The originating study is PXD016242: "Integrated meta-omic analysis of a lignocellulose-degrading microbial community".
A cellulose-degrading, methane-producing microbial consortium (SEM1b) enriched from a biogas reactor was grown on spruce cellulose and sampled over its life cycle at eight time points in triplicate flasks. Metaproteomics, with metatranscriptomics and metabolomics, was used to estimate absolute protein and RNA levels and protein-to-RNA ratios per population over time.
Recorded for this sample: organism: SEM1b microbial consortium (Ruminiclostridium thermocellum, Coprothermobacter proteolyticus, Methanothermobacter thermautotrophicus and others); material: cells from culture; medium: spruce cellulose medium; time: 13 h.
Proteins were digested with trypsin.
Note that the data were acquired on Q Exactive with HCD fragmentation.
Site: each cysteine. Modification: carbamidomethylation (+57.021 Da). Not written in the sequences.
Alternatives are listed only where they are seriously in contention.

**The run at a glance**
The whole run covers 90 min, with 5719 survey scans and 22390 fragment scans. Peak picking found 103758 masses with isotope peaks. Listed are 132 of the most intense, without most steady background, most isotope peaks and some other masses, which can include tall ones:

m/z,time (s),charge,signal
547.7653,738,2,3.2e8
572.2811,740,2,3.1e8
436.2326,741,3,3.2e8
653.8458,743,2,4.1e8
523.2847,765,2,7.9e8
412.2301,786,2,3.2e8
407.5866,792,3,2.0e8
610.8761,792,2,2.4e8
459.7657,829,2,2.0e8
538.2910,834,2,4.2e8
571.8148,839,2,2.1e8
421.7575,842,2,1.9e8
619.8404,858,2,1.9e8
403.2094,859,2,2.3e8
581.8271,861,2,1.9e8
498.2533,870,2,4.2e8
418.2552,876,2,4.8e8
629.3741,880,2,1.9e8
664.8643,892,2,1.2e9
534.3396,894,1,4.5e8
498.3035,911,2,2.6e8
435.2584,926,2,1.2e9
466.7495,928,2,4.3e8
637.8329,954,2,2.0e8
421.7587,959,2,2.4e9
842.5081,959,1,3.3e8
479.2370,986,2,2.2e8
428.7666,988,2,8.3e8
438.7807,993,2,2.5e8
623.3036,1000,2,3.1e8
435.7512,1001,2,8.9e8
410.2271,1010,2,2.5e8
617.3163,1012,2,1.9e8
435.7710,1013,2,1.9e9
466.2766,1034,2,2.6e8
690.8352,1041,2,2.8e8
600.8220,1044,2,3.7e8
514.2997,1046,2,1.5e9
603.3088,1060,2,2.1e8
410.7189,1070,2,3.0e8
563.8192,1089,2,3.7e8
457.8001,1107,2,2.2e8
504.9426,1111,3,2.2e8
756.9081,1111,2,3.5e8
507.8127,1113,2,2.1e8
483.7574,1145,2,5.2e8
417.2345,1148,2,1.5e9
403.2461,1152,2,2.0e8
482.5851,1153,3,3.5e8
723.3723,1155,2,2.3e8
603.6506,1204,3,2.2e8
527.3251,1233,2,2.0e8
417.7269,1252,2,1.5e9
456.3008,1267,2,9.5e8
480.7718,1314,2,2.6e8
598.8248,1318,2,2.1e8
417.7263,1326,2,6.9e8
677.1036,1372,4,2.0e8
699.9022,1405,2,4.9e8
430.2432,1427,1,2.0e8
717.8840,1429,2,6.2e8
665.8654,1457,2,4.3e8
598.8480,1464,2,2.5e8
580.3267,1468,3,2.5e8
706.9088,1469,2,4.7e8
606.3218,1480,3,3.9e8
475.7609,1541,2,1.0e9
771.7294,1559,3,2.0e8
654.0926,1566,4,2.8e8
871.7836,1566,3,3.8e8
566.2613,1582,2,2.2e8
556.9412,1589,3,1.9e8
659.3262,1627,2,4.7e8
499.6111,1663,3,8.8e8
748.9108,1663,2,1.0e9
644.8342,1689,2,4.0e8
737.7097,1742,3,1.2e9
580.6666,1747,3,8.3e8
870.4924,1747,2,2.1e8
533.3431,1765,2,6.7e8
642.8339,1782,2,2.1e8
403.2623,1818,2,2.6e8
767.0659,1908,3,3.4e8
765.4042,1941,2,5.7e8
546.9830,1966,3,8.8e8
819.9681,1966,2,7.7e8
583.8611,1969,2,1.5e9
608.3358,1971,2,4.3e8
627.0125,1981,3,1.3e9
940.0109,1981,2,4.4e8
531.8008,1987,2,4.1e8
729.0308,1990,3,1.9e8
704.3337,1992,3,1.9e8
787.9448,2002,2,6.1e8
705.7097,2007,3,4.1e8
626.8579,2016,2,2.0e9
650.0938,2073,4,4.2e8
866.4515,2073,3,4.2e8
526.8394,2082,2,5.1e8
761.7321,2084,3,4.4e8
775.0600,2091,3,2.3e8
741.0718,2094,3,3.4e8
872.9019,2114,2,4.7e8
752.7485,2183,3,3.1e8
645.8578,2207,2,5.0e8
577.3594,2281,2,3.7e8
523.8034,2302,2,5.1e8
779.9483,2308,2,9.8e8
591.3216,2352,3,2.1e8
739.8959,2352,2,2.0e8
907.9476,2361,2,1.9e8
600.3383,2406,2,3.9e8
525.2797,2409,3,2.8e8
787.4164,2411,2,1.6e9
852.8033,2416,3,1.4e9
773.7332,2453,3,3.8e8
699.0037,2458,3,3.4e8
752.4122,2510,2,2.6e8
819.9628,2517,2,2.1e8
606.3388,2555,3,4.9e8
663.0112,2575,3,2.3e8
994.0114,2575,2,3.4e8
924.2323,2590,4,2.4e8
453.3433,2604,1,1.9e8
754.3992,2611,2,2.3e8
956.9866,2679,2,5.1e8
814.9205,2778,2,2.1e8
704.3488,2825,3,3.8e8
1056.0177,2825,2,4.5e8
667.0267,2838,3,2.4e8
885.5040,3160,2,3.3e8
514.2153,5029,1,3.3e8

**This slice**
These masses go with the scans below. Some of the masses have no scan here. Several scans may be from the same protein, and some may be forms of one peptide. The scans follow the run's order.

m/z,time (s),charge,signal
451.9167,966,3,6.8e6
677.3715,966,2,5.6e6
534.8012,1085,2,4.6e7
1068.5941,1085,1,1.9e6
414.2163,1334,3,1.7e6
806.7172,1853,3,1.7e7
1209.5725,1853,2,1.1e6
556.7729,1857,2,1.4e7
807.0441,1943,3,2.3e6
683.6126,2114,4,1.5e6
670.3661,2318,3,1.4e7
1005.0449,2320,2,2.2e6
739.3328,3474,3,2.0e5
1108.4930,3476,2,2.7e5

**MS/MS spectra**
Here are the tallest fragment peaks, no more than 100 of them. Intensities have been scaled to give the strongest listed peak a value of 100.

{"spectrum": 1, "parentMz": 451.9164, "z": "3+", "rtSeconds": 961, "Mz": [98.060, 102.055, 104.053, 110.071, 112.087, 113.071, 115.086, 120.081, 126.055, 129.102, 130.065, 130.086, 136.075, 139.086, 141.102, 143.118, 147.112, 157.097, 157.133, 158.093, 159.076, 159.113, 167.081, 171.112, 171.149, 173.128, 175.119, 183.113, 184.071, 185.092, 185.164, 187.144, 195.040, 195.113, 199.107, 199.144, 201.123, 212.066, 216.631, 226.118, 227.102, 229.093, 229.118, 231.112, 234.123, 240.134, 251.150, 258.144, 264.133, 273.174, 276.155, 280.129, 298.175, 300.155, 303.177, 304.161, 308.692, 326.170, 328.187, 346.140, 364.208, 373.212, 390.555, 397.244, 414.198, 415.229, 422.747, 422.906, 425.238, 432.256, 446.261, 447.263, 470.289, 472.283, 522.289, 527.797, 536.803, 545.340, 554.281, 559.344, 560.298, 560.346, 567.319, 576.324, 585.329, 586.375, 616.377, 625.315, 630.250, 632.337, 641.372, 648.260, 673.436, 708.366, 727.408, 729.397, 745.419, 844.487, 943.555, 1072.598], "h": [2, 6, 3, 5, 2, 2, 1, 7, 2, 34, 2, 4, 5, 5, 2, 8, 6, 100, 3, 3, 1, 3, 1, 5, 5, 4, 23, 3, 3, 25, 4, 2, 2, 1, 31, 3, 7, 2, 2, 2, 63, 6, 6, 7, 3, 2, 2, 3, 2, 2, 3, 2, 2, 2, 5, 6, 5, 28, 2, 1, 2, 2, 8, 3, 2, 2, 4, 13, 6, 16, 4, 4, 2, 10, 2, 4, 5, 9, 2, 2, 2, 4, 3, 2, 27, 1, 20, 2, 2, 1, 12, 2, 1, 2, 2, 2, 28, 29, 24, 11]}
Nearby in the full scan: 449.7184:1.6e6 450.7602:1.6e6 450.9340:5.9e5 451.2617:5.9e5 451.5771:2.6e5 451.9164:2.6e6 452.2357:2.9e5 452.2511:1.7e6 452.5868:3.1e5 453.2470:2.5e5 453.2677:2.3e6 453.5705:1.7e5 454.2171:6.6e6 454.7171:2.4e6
Plausible peptides:
  SPPEVVEAIKER (prob. 0.99)
From: cysteine-S-conjugate beta-lyase (COPRO5265_1490, B5Y668, Coprothermobacter proteolyticus)
Peak labels: 102.055 -> immonium E, 112.087 -> immonium R-NH3, 157.097 -> a2, 158.093 -> y1-NH3, 167.081 -> b2-H2O, 171.149 -> internal VV-CO, 175.119 -> y1, 185.092 -> b2, 195.113 -> internal PP, 199.107 -> internal PE-CO, 199.144 -> internal VV, 201.123 -> internal EV-CO, 216.631 -> y3++, 227.102 -> internal PE, 229.118 -> internal EV, 240.134 -> internal KE-H2O, 258.144 -> internal KE, 264.133 -> b3-H2O, 273.174 -> y4++, 300.155 -> internal VEA, 304.161 -> y2, 308.692 -> y5++, 326.170 -> internal PEV, 328.187 -> internal EVV, 364.208 -> y6-H2O++, 373.212 -> y6++, 390.555 -> y10+++, 415.229 -> y3-NH3, 422.747 -> y7++, 422.906 -> y11+++, 425.238 -> internal PEVV, 432.256 -> y3, 472.283 -> y8++, 522.289 -> internal PPEVV, 527.797 -> y9-H2O++, 536.803 -> y9++, 545.340 -> y4, 554.281 -> internal PEVVE, 576.324 -> y10-H2O++, 585.329 -> y10++, 616.377 -> y5, 625.315 -> internal PEVVEA, 727.408 -> y6-H2O, 745.419 -> y6, 844.487 -> y7, 943.555 -> y8, 1072.598 -> y9

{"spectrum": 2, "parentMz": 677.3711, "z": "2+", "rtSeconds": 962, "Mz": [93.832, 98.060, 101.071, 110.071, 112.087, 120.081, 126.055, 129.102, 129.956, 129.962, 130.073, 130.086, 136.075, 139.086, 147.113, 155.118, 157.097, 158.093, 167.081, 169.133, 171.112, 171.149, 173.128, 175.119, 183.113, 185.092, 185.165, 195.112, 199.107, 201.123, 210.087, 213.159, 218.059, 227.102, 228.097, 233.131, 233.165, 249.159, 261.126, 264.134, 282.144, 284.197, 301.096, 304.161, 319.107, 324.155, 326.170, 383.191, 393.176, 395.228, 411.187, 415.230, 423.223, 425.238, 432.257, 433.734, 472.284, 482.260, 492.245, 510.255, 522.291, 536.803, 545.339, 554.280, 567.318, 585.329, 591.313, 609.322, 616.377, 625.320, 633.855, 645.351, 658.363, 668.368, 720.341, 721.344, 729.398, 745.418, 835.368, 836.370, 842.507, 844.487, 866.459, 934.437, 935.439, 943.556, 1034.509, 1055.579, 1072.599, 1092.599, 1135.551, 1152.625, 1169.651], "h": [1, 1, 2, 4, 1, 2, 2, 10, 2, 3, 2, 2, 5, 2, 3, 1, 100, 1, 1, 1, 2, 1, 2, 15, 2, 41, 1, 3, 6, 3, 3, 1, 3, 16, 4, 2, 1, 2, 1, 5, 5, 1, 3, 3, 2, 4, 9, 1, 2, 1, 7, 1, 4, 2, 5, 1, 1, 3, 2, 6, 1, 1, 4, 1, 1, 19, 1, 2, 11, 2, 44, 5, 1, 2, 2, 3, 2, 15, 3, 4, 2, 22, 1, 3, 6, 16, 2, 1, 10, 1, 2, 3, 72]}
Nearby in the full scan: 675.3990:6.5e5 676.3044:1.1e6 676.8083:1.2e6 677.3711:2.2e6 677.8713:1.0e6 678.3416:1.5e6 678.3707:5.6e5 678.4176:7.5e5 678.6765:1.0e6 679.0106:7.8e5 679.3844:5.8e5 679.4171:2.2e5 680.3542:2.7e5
Same neutral mass as scan 1, at another charge and at about the same time. The peaks in common include that scan's y5, y6, y7, y8, y8++, y9, y9++ and y10++.
Plausible peptides:
  SPPEVVEAIKER (prob. 0.99)
From: cysteine-S-conjugate beta-lyase (COPRO5265_1490, B5Y668, Coprothermobacter proteolyticus)
Peak labels: 112.087 -> immonium R-NH3, 157.097 -> a2, 158.093 -> y1-NH3, 167.081 -> b2-H2O, 175.119 -> y1, 185.092 -> b2, 195.112 -> internal PP, 199.107 -> internal PE-CO, 227.102 -> internal PE, 264.134 -> b3-H2O, 282.144 -> b3, 304.161 -> y2, 324.155 -> internal PPE, 326.170 -> internal PEV, 383.191 -> a4, 393.176 -> b4-H2O, 411.187 -> b4, 415.230 -> y3-NH3, 423.223 -> internal PPEV, 425.238 -> internal PEVV, 432.257 -> y3, 472.284 -> y8++, 482.260 -> a5, 492.245 -> b5-H2O, 510.255 -> b5, 522.291 -> internal PPEVV, 536.803 -> y9++, 545.339 -> y4, 554.280 -> internal PEVVE, 585.329 -> y10++, 591.313 -> b6-H2O, 609.322 -> b6, 616.377 -> y5, 625.320 -> internal PEVVEA, 633.855 -> y11++, 668.368 -> precursor-H2O++, 745.418 -> y6, 844.487 -> y7, 943.556 -> y8, 1055.579 -> y9-NH3, 1072.599 -> y9, 1152.625 -> y10-NH3, 1169.651 -> y10

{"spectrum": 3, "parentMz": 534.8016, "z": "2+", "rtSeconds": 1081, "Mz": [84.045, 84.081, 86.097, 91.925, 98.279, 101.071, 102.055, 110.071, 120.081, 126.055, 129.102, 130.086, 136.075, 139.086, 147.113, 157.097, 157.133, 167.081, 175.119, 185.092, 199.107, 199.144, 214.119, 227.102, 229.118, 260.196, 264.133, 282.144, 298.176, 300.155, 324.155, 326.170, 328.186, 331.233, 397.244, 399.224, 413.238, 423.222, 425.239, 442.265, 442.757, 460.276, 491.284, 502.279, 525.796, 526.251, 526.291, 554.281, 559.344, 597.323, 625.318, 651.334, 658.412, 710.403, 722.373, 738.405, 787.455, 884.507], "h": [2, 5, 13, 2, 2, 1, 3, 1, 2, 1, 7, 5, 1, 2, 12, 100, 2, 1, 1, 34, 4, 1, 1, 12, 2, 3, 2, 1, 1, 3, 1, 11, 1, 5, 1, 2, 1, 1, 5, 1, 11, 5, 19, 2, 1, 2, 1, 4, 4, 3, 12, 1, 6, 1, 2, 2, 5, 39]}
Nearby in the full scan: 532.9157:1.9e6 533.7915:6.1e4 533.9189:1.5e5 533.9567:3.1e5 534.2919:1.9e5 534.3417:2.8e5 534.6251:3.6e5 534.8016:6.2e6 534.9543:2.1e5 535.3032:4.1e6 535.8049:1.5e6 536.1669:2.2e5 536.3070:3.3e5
Against scan 1, this peptide measures about 285.14 Da lighter. The peaks in common include that scan's b2. Moved by the same mass: scan 1's y3 to 147.113 (y1 here), y4 to 260.196 (y2 here), y5 to 331.233 (y3 here), y6 to 460.276 (y4 here), y7 to 559.344 (y5 here).
Plausible peptides:
  SPPEVVEAIK (prob. 0.99)
From: cysteine-S-conjugate beta-lyase (COPRO5265_1490, B5Y668, Coprothermobacter proteolyticus)
Peak labels: 84.045 -> immonium E-H2O, 84.081 -> immonium K-NH3, 86.097 -> immonium L/I, 102.055 -> immonium E, 129.102 -> y1-H2O, 130.086 -> y1-NH3, 147.113 -> y1, 157.097 -> a2, 167.081 -> b2-H2O, 185.092 -> b2, 199.107 -> internal PE-CO, 199.144 -> internal VV, 227.102 -> internal PE, 229.118 -> internal EV, 260.196 -> y2, 264.133 -> b3-H2O, 282.144 -> b3, 300.155 -> internal VEA, 324.155 -> internal PPE, 326.170 -> internal PEV, 328.186 -> internal EVV, 331.233 -> y3, 399.224 -> internal VVEA, 413.238 -> internal VEAI, 423.222 -> internal PPEV, 425.239 -> internal PEVV, 442.265 -> y4-H2O, 442.757 -> y8++, 460.276 -> y4, 491.284 -> y9++, 525.796 -> precursor-H2O++, 526.291 -> precursor-NH3++, 554.281 -> internal PEVVE, 559.344 -> y5, 625.318 -> internal PEVVEA, 651.334 -> internal PPEVVE, 658.412 -> y6, 787.455 -> y7, 884.507 -> y8

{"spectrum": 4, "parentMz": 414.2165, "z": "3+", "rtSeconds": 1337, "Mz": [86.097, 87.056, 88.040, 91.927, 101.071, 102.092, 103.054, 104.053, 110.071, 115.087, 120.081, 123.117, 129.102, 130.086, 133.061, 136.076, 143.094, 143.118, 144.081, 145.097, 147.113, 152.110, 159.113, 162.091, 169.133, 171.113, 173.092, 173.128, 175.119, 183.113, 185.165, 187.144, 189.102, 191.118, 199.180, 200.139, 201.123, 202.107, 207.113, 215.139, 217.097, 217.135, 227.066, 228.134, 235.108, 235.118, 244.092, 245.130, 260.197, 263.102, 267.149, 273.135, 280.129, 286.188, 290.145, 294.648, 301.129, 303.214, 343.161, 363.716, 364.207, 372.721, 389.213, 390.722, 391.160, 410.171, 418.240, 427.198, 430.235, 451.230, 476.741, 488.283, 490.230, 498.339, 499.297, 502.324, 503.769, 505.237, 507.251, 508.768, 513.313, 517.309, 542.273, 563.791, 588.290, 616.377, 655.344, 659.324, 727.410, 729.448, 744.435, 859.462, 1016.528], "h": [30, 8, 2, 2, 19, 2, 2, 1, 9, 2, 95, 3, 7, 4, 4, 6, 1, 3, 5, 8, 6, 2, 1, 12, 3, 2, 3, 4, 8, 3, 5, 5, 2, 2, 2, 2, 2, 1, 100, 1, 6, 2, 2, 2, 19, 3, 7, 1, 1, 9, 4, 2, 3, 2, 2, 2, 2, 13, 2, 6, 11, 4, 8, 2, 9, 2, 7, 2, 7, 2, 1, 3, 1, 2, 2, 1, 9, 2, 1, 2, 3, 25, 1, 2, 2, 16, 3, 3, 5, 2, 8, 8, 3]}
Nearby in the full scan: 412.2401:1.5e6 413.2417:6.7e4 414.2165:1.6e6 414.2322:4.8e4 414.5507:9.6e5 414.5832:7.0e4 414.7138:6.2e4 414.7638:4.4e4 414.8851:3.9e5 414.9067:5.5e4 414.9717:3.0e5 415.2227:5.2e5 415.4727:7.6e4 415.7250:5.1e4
Plausible peptides:
  SFFDQVVDRK (prob. 0.99)
From: cysteine-S-conjugate beta-lyase (COPRO5265_1490, B5Y668, Coprothermobacter proteolyticus)
Peak labels: 88.040 -> immonium D, 101.071 -> immonium Q, 120.081 -> immonium F, 129.102 -> y1-H2O, 130.086 -> y1-NH3, 147.113 -> y1, 152.110 -> y2++, 200.139 -> internal QV-CO, 207.113 -> a2, 217.097 -> b2-H2O, 228.134 -> internal QV, 235.108 -> b2, 244.092 -> internal DQ, 263.102 -> internal FD, 286.188 -> y2-NH3, 303.214 -> y2, 343.161 -> internal DQV, 363.716 -> y6-H2O++, 364.207 -> y6-NH3++, 372.721 -> y6++, 391.160 -> internal FDQ, 410.171 -> internal FFD, 418.240 -> y3, 430.235 -> y7++, 490.230 -> internal FDQV, 499.297 -> y4-H2O, 503.769 -> y8++, 517.309 -> y4, 616.377 -> y5, 727.410 -> y6-NH3, 744.435 -> y6, 859.462 -> y7

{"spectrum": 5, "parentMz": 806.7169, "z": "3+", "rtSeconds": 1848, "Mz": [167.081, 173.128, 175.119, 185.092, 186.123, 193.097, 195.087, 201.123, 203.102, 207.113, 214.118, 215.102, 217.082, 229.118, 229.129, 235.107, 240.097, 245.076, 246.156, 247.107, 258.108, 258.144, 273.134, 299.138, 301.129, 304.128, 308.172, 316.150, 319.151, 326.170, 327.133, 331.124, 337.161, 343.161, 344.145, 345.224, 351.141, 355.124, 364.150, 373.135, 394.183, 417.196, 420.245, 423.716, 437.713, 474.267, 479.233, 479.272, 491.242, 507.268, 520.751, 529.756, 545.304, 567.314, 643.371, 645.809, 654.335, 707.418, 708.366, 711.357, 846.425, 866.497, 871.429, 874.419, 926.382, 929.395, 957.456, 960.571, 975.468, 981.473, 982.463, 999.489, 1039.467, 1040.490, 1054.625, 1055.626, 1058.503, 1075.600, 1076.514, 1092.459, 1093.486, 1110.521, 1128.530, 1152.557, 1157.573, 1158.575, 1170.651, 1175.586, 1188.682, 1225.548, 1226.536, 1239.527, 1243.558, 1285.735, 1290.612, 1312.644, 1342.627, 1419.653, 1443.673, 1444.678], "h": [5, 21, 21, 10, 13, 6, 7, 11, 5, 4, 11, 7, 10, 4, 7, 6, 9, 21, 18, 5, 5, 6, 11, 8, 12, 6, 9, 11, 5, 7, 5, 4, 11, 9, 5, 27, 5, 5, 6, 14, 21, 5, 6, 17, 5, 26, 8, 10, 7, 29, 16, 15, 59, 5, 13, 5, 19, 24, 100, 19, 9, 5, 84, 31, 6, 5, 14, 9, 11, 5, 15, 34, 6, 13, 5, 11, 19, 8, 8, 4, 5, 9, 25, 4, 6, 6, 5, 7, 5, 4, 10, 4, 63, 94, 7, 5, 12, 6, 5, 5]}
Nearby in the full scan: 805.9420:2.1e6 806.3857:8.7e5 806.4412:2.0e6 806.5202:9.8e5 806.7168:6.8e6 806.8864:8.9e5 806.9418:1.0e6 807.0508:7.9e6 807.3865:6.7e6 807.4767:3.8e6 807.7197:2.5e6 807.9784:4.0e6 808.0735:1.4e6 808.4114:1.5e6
Plausible peptides:
  AQHGIFGYTTVDEQYYAEVAR (prob. 0.99)
From: cysteine-S-conjugate beta-lyase (COPRO5265_1490, B5Y668, Coprothermobacter proteolyticus)
Peak labels: 173.128 -> internal TV-CO, 175.119 -> y1, 185.092 -> internal TT-H2O, 195.087 -> internal HG, 201.123 -> internal TV, 203.102 -> internal TT, 207.113 -> internal YA-CO, 215.102 -> internal VD, 217.082 -> internal DE-CO, 229.118 -> internal EV, 229.129 -> y2-NH3, 235.107 -> internal YA, 240.097 -> internal EQ-H2O, 245.076 -> internal DE, 246.156 -> y2, 258.108 -> internal EQ, 299.138 -> internal YY-CO, 308.172 -> internal HGI, 316.150 -> internal TVD, 319.151 -> b3-H2O, 327.133 -> internal YY, 337.161 -> b3, 344.145 -> internal VDE, 345.224 -> y3, 355.124 -> internal DEQ-H2O, 364.150 -> internal YAE, 373.135 -> internal DEQ, 394.183 -> b4, 417.196 -> internal TTVD, 437.713 -> b8++, 474.267 -> y4, 479.233 -> b9-H2O++, 479.272 -> a5, 491.242 -> y8-H2O++, 507.268 -> b5, 529.756 -> b10-H2O++, 545.304 -> y5, 645.809 -> b12++, 654.335 -> b6, 708.366 -> y6, 711.357 -> b7, 846.425 -> a8, 871.429 -> y7, 874.419 -> b8, 957.456 -> b9-H2O, 975.468 -> b9, 981.473 -> y8-H2O, 982.463 -> y8-NH3, 999.489 -> y8, 1058.503 -> b10-H2O, 1076.514 -> b10, 1110.521 -> y9-H2O, 1128.530 -> y9, 1157.573 -> b11-H2O, 1158.575 -> b11-H2O isotope, 1175.586 -> b11, 1225.548 -> y10-H2O, 1226.536 -> y10-NH3, 1243.558 -> y10, 1290.612 -> b12, 1342.627 -> y11, 1419.653 -> b13, 1443.673 -> y12, 1444.678 -> y12 isotope

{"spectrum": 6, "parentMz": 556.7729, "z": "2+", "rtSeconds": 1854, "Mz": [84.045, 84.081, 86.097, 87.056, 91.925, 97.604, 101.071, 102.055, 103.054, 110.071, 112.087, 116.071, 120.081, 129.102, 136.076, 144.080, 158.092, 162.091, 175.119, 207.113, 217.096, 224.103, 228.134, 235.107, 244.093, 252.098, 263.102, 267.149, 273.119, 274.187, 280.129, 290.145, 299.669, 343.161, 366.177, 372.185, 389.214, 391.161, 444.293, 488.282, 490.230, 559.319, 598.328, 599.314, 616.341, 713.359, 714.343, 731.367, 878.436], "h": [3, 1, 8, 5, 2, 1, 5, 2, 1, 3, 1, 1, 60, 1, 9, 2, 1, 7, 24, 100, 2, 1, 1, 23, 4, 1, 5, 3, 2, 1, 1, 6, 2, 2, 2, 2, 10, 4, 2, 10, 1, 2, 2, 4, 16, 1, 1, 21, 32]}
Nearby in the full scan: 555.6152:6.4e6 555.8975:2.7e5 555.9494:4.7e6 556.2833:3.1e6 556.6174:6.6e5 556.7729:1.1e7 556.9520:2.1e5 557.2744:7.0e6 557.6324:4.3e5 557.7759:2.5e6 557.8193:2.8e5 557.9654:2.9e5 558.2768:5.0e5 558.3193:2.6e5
Relative to scan 4, this peptide measures about 128.10 Da lighter. Shared peaks include scan 4's b2. Moved by the same mass: scan 4's y2 to 175.119 (y1 here), y3 to 290.145 (y2 here), y4 to 389.214 (y3 here), y5 to 488.282 (y4 here), y6 to 616.341 (y5 here).
Plausible peptides:
  SFFDQVVDR (prob. 0.99)
From: cysteine-S-conjugate beta-lyase (COPRO5265_1490, B5Y668, Coprothermobacter proteolyticus)
Peak labels: 84.045 -> immonium Q-NH3, 101.071 -> immonium Q, 112.087 -> immonium R-NH3, 120.081 -> immonium F, 158.092 -> y1-NH3, 175.119 -> y1, 207.113 -> a2, 217.096 -> b2-H2O, 228.134 -> internal QV, 235.107 -> b2, 244.093 -> internal DQ, 263.102 -> internal FD, 273.119 -> y2-NH3, 290.145 -> y2, 299.669 -> y5-H2O++, 343.161 -> internal DQV, 372.185 -> y3-NH3, 389.214 -> y3, 391.161 -> internal FDQ, 488.282 -> y4, 490.230 -> internal FDQV, 598.328 -> y5-H2O, 599.314 -> y5-NH3, 616.341 -> y5, 713.359 -> y6-H2O, 714.343 -> y6-NH3, 731.367 -> y6, 878.436 -> y7

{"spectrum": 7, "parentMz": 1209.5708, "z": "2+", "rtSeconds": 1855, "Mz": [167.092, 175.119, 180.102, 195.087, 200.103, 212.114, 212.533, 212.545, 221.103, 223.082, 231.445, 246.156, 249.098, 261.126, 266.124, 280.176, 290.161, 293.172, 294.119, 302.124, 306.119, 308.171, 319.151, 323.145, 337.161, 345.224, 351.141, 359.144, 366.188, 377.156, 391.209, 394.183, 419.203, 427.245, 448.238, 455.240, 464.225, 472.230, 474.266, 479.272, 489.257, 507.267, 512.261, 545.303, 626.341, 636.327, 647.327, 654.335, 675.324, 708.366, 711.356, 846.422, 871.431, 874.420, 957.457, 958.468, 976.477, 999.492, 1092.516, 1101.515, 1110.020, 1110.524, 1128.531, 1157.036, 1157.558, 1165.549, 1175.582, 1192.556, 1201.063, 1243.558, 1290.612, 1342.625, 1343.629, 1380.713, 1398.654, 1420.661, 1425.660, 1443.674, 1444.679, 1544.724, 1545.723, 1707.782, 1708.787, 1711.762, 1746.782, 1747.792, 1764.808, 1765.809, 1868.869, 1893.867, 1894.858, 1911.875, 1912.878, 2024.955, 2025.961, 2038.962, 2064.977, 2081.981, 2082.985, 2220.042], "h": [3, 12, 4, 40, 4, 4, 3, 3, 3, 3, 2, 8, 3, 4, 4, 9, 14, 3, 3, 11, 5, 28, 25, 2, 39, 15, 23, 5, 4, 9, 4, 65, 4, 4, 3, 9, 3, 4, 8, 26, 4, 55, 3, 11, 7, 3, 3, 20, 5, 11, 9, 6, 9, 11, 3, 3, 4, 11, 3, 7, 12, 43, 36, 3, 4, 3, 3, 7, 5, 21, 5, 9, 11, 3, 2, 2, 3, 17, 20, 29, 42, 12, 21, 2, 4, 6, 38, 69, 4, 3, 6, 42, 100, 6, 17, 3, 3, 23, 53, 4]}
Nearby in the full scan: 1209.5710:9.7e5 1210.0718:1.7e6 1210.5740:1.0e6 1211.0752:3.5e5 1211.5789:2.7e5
The same neutral mass as scan 5, at another charge and at about the same time. The peaks in common include scan 5's y5, y6, y7, y8, y9, y10, y11 and y12.
Plausible peptides:
  AQHGIFGYTTVDEQYYAEVAR (prob. 0.99)
From: cysteine-S-conjugate beta-lyase (COPRO5265_1490, B5Y668, Coprothermobacter proteolyticus)
Peak labels: 167.092 -> internal HG-CO, 175.119 -> y1, 195.087 -> internal HG, 200.103 -> b2, 246.156 -> y2, 266.124 -> internal QH, 308.171 -> internal HGI, 319.151 -> b3-H2O, 323.145 -> internal QHG, 337.161 -> b3, 345.224 -> y3, 366.188 -> a4, 377.156 -> b4-NH3, 394.183 -> b4, 455.240 -> internal HGIF, 474.266 -> y4, 479.272 -> a5, 489.257 -> b5-H2O, 507.267 -> b5, 545.303 -> y5, 626.341 -> a6, 636.327 -> b6-H2O, 654.335 -> b6, 708.366 -> y6, 711.356 -> b7, 846.422 -> a8, 871.431 -> y7, 874.420 -> b8, 957.457 -> b9-H2O, 958.468 -> b9-H2O isotope, 999.492 -> y8, 1101.515 -> y19-NH3++, 1110.020 -> y19++, 1110.524 -> y9-H2O, 1128.531 -> y9, 1165.549 -> y20-NH3++, 1175.582 -> b11, 1201.063 -> precursor-NH3++, 1243.558 -> y10, 1290.612 -> b12, 1342.625 -> y11, 1343.629 -> y11 isotope, 1425.660 -> y12-H2O, 1443.674 -> y12, 1444.679 -> y12 isotope, 1544.724 -> y13, 1545.723 -> y13 isotope, 1707.782 -> y14, 1708.787 -> y14 isotope, 1746.782 -> y15-H2O, 1747.792 -> y15-NH3, 1764.808 -> y15, 1765.809 -> y15 isotope, 1893.867 -> y16-H2O, 1894.858 -> y16-NH3, 1911.875 -> y16, 2024.955 -> y17, 2081.981 -> y18, 2082.985 -> y18 isotope

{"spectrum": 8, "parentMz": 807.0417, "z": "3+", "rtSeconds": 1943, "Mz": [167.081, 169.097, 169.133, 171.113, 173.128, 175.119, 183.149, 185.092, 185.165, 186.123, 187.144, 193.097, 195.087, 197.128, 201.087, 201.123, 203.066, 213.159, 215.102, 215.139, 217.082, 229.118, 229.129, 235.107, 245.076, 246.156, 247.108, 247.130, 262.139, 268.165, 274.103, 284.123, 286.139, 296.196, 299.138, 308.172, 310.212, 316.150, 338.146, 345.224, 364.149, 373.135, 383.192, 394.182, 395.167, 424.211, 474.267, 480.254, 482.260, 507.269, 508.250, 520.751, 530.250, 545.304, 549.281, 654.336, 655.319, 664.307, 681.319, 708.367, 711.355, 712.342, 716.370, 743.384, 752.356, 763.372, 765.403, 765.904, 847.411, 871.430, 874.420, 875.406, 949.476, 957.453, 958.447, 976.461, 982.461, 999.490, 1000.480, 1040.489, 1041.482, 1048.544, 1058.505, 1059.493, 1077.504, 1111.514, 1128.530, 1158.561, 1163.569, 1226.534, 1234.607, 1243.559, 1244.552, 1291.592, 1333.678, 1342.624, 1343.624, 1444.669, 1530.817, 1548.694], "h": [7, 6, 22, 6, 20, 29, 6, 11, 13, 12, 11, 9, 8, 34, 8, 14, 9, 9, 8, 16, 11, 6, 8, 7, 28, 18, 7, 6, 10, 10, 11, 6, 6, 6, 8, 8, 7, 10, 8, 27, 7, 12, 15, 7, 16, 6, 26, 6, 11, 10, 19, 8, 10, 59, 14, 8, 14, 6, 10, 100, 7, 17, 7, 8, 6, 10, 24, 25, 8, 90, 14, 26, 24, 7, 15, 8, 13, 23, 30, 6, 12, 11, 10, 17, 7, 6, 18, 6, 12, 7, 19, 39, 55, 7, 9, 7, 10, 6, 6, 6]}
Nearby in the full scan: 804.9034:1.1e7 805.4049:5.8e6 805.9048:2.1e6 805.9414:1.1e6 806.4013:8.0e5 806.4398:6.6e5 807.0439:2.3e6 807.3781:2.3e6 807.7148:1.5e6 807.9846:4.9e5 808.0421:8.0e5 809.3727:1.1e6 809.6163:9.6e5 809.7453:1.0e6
Against scan 5, the neutral mass is about 0.97 Da heavier. The peaks in common include scan 5's y4, y5, y6, y7, y8, y9, y10 and y11. Shifted by that mass: scan 5's b4 to 395.167, b5 to 508.250, b6 to 655.319, b7 to 712.342, b8 to 875.406.
Plausible peptides:
  AQ(deam)HGIFGYTTVDEQYYAEVAR (prob. 0.95)
From: cysteine-S-conjugate beta-lyase (COPRO5265_1490, B5Y668, Coprothermobacter proteolyticus)
Peak labels: 171.113 -> internal GI, 173.128 -> internal TV-CO, 175.119 -> y1, 195.087 -> internal HG, 201.087 -> b2, 201.123 -> internal TV, 215.102 -> internal VD, 217.082 -> internal DE-CO, 229.118 -> internal EV, 229.129 -> y2-NH3, 235.107 -> internal YA, 245.076 -> internal DE, 246.156 -> y2, 308.172 -> internal HGI, 316.150 -> internal TVD, 338.146 -> b3, 345.224 -> y3, 364.149 -> internal YAE, 373.135 -> internal DEQ, 395.167 -> b4, 474.267 -> y4, 480.254 -> a5, 508.250 -> b5, 530.250 -> b10-H2O++, 545.304 -> y5, 655.319 -> b6, 708.367 -> y6, 712.342 -> b7, 847.411 -> a8, 871.430 -> y7, 875.406 -> b8, 958.447 -> b9-H2O, 982.461 -> y8-NH3, 999.490 -> y8, 1059.493 -> b10-H2O, 1077.504 -> b10, 1111.514 -> y9-NH3, 1128.530 -> y9, 1158.561 -> b11-H2O, 1226.534 -> y10-NH3, 1243.559 -> y10, 1244.552 -> y10 isotope, 1291.592 -> b12, 1342.624 -> y11, 1343.624 -> y11 isotope, 1548.694 -> b14

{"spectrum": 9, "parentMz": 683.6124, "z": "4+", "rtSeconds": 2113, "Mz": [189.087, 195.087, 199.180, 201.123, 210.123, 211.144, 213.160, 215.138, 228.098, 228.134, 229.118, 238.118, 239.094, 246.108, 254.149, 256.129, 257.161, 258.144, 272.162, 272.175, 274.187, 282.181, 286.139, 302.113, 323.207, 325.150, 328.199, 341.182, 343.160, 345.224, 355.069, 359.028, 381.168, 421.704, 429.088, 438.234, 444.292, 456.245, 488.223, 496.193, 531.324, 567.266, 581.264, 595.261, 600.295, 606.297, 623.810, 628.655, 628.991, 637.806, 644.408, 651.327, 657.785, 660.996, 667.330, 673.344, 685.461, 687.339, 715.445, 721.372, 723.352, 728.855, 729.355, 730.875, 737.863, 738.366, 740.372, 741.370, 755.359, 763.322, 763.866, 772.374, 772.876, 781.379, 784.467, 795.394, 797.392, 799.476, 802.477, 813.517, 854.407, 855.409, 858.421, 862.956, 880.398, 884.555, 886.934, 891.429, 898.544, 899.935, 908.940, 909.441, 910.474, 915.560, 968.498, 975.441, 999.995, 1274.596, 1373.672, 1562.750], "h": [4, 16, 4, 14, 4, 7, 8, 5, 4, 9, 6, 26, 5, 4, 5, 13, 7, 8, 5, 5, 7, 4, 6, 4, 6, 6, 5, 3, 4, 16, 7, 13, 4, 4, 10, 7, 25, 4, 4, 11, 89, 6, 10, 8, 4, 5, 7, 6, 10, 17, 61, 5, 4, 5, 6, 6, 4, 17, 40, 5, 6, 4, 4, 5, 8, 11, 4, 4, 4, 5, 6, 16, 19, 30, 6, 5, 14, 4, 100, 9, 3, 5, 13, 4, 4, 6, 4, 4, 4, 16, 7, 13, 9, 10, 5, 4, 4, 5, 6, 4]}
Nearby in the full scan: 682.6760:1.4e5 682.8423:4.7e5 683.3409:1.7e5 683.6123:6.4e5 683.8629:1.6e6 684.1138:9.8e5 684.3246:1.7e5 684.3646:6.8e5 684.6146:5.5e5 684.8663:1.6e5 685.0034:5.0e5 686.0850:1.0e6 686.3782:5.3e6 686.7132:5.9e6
Plausible peptides:
  HGWDVKHDWIVTSPGTISALSVAVR (prob. 0.99)
From: cysteine-S-conjugate beta-lyase (COPRO5265_1490, B5Y668, Coprothermobacter proteolyticus)
Peak labels: 189.087 -> internal TS, 195.087 -> b2, 201.123 -> internal VT, 213.160 -> internal IV, 215.138 -> internal TI, 238.118 -> internal PGT-H2O, 254.149 -> internal GTI-H2O, 256.129 -> internal PGT, 257.161 -> y2-NH3, 258.144 -> internal SVA, 272.162 -> internal GTI, 274.187 -> y2, 286.139 -> internal TSP, 302.113 -> internal WD, 328.199 -> y3-NH3, 343.160 -> internal TSPG, 345.224 -> y3, 381.168 -> b3, 421.704 -> b7-H2O++, 444.292 -> y4, 456.245 -> internal PGTIS, 488.223 -> b8++, 496.193 -> b4, 531.324 -> y5, 567.266 -> a5, 581.264 -> b9++, 595.261 -> b5, 606.297 -> b16+++, 637.806 -> b10++, 644.408 -> y6, 687.339 -> b11++, 715.445 -> y7, 723.352 -> b6, 728.855 -> b12-H2O++, 729.355 -> b12-NH3++, 737.863 -> b12++, 738.366 -> b12++ isotope, 772.374 -> b13-H2O++, 772.876 -> b13-H2O++ isotope, 781.379 -> b13++, 784.467 -> y8-H2O, 802.477 -> y8, 858.421 -> b15++, 899.935 -> b16-H2O++, 908.940 -> b16++, 909.441 -> b16++ isotope, 915.560 -> y9, 975.441 -> b8, 999.995 -> b18-H2O++, 1274.596 -> b10, 1373.672 -> b11

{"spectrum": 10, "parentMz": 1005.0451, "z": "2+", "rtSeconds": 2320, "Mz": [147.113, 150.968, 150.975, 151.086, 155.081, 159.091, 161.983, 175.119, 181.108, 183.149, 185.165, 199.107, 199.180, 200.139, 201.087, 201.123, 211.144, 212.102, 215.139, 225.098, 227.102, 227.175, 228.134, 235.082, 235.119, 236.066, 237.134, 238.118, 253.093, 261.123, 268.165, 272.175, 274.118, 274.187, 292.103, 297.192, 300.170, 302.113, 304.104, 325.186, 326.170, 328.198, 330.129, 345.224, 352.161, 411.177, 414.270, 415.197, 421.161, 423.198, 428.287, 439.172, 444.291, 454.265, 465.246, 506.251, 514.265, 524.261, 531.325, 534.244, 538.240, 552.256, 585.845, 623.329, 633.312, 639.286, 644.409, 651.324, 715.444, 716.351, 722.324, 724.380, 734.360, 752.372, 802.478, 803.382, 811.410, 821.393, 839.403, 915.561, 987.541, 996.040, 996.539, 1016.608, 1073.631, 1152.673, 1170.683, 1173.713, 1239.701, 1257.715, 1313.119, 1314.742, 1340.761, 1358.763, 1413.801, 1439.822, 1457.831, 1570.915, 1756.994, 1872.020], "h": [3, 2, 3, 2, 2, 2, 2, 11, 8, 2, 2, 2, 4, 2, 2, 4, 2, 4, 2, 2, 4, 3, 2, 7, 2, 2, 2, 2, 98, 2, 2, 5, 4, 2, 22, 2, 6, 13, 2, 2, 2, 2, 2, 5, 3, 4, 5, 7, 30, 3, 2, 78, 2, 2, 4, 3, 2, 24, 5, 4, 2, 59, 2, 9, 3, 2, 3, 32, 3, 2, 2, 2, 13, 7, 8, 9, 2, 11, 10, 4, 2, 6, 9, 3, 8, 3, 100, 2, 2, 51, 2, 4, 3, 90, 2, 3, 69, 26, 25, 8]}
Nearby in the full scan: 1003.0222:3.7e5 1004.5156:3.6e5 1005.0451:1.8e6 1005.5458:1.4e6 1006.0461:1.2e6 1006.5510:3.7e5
Compared with scan 9, this peptide measures about 722.34 Da lighter. Shared peaks include scan 9's y2, y3, y4, y5, y6, y7, y8 and y9. Moved by the same mass: scan 9's b8 to 253.093 (b2 here), b10 to 552.256 (b4 here), b11 to 651.324 (b5 here).
Plausible peptides:
  HDWIVTSPGTISALSVAVR (prob. 0.99)
From: cysteine-S-conjugate beta-lyase (COPRO5265_1490, B5Y668, Coprothermobacter proteolyticus)
Peak labels: 155.081 -> internal PG, 159.091 -> immonium W, 175.119 -> y1, 201.123 -> internal VT, 215.139 -> internal TI, 225.098 -> a2, 235.082 -> b2-H2O, 253.093 -> b2, 272.175 -> internal WI-CO, 274.118 -> internal DW-CO, 274.187 -> y2, 300.170 -> internal WI, 302.113 -> internal DW, 328.198 -> y3-NH3, 345.224 -> y3, 411.177 -> a3, 415.197 -> internal DWI, 421.161 -> b3-H2O, 439.172 -> b3, 444.291 -> y4, 514.265 -> internal DWIV, 524.261 -> a4, 531.325 -> y5, 534.244 -> b4-H2O, 552.256 -> b4, 585.845 -> y12++, 623.329 -> a5, 633.312 -> b5-H2O, 644.409 -> y6, 651.324 -> b5, 715.444 -> y7, 724.380 -> a6, 734.360 -> b6-H2O, 752.372 -> b6, 802.478 -> y8, 811.410 -> a7, 821.393 -> b7-H2O, 839.403 -> b7, 915.561 -> y9, 996.040 -> precursor-H2O++, 996.539 -> precursor-NH3++, 1016.608 -> y10, 1073.631 -> y11, 1152.673 -> y12-H2O, 1170.683 -> y12, 1239.701 -> y13-H2O, 1257.715 -> y13, 1340.761 -> y14-H2O, 1358.763 -> y14, 1439.822 -> y15-H2O, 1457.831 -> y15, 1570.915 -> y16, 1756.994 -> y17, 1872.020 -> y18

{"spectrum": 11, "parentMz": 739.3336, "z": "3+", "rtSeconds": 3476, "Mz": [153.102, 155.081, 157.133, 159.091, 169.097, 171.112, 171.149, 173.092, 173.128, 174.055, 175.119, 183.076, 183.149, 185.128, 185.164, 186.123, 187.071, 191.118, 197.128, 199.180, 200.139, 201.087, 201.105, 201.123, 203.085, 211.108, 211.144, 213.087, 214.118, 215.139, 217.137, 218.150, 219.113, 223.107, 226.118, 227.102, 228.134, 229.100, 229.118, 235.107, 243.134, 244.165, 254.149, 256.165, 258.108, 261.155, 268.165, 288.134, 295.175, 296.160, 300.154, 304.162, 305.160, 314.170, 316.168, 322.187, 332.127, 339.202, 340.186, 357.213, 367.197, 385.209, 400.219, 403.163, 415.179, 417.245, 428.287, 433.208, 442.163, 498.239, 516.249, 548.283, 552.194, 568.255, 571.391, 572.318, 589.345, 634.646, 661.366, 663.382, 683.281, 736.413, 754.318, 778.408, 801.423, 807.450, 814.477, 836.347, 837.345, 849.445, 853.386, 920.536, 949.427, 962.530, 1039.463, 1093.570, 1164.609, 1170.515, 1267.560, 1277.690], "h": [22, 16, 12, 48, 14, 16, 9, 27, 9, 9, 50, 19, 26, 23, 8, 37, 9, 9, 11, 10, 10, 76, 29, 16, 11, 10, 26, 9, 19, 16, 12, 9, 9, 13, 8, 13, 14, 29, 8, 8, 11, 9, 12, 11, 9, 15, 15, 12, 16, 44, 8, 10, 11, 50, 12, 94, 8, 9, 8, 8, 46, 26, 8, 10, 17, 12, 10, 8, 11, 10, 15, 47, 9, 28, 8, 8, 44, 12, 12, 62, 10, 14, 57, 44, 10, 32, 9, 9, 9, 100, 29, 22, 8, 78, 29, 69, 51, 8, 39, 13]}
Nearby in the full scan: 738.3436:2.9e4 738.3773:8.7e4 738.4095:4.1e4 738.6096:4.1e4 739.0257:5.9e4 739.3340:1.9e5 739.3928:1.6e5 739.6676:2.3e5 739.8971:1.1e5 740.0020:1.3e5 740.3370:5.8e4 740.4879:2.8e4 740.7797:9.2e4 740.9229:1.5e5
Plausible peptides:
  NVYGTDDAIPMWVADMDFR (prob. 0.99)
From: cysteine-S-conjugate beta-lyase (COPRO5265_1490, B5Y668, Coprothermobacter proteolyticus)
Peak labels: 159.091 -> immonium W, 175.119 -> y1, 186.123 -> a2, 214.118 -> b2, 219.113 -> y3++, 300.154 -> internal DAI, 305.160 -> y2-NH3, 322.187 -> y2, 415.179 -> internal PMW, 568.255 -> y4, 683.281 -> y5, 754.318 -> y6, 836.347 -> b8, 837.345 -> b8 isotope, 853.386 -> y7, 949.427 -> b9, 1039.463 -> y8, 1170.515 -> y9, 1267.560 -> y10

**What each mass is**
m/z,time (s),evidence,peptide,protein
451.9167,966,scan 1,SPPEVVEAIKER,cysteine-S-conjugate beta-lyase (B5Y668)
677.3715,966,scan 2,SPPEVVEAIKER,cysteine-S-conjugate beta-lyase (B5Y668)
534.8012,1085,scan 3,SPPEVVEAIK,cysteine-S-conjugate beta-lyase (B5Y668)
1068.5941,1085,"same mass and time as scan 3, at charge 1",SPPEVVEAIK,cysteine-S-conjugate beta-lyase (B5Y668)
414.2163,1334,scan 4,SFFDQVVDRK,cysteine-S-conjugate beta-lyase (B5Y668)
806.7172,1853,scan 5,AQHGIFGYTTVDEQYYAEVAR,cysteine-S-conjugate beta-lyase (B5Y668)
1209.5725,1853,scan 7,AQHGIFGYTTVDEQYYAEVAR,cysteine-S-conjugate beta-lyase (B5Y668)
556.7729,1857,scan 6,SFFDQVVDR,cysteine-S-conjugate beta-lyase (B5Y668)
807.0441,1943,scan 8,AQ(deam)HGIFGYTTVDEQYYAEVAR,cysteine-S-conjugate beta-lyase (B5Y668)
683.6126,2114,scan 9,HGWDVKHDWIVTSPGTISALSVAVR,cysteine-S-conjugate beta-lyase (B5Y668)
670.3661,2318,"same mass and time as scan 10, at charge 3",HDWIVTSPGTISALSVAVR,cysteine-S-conjugate beta-lyase (B5Y668)
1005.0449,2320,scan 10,HDWIVTSPGTISALSVAVR,cysteine-S-conjugate beta-lyase (B5Y668)
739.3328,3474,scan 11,NVYGTDDAIPMWVADMDFR,cysteine-S-conjugate beta-lyase (B5Y668)
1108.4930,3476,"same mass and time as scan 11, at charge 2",NVYGTDDAIPMWVADMDFR,cysteine-S-conjugate beta-lyase (B5Y668)

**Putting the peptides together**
- Scans 1, 2, 3, 4, 5, 6, 7, 8, 9, 10 and 11: 8 peptides of cysteine-S-conjugate beta-lyase (COPRO5265_1490, B5Y668, Coprothermobacter proteolyticus). These scans cover residues 4-13, 25-76 and 82-106 of its 391 residues.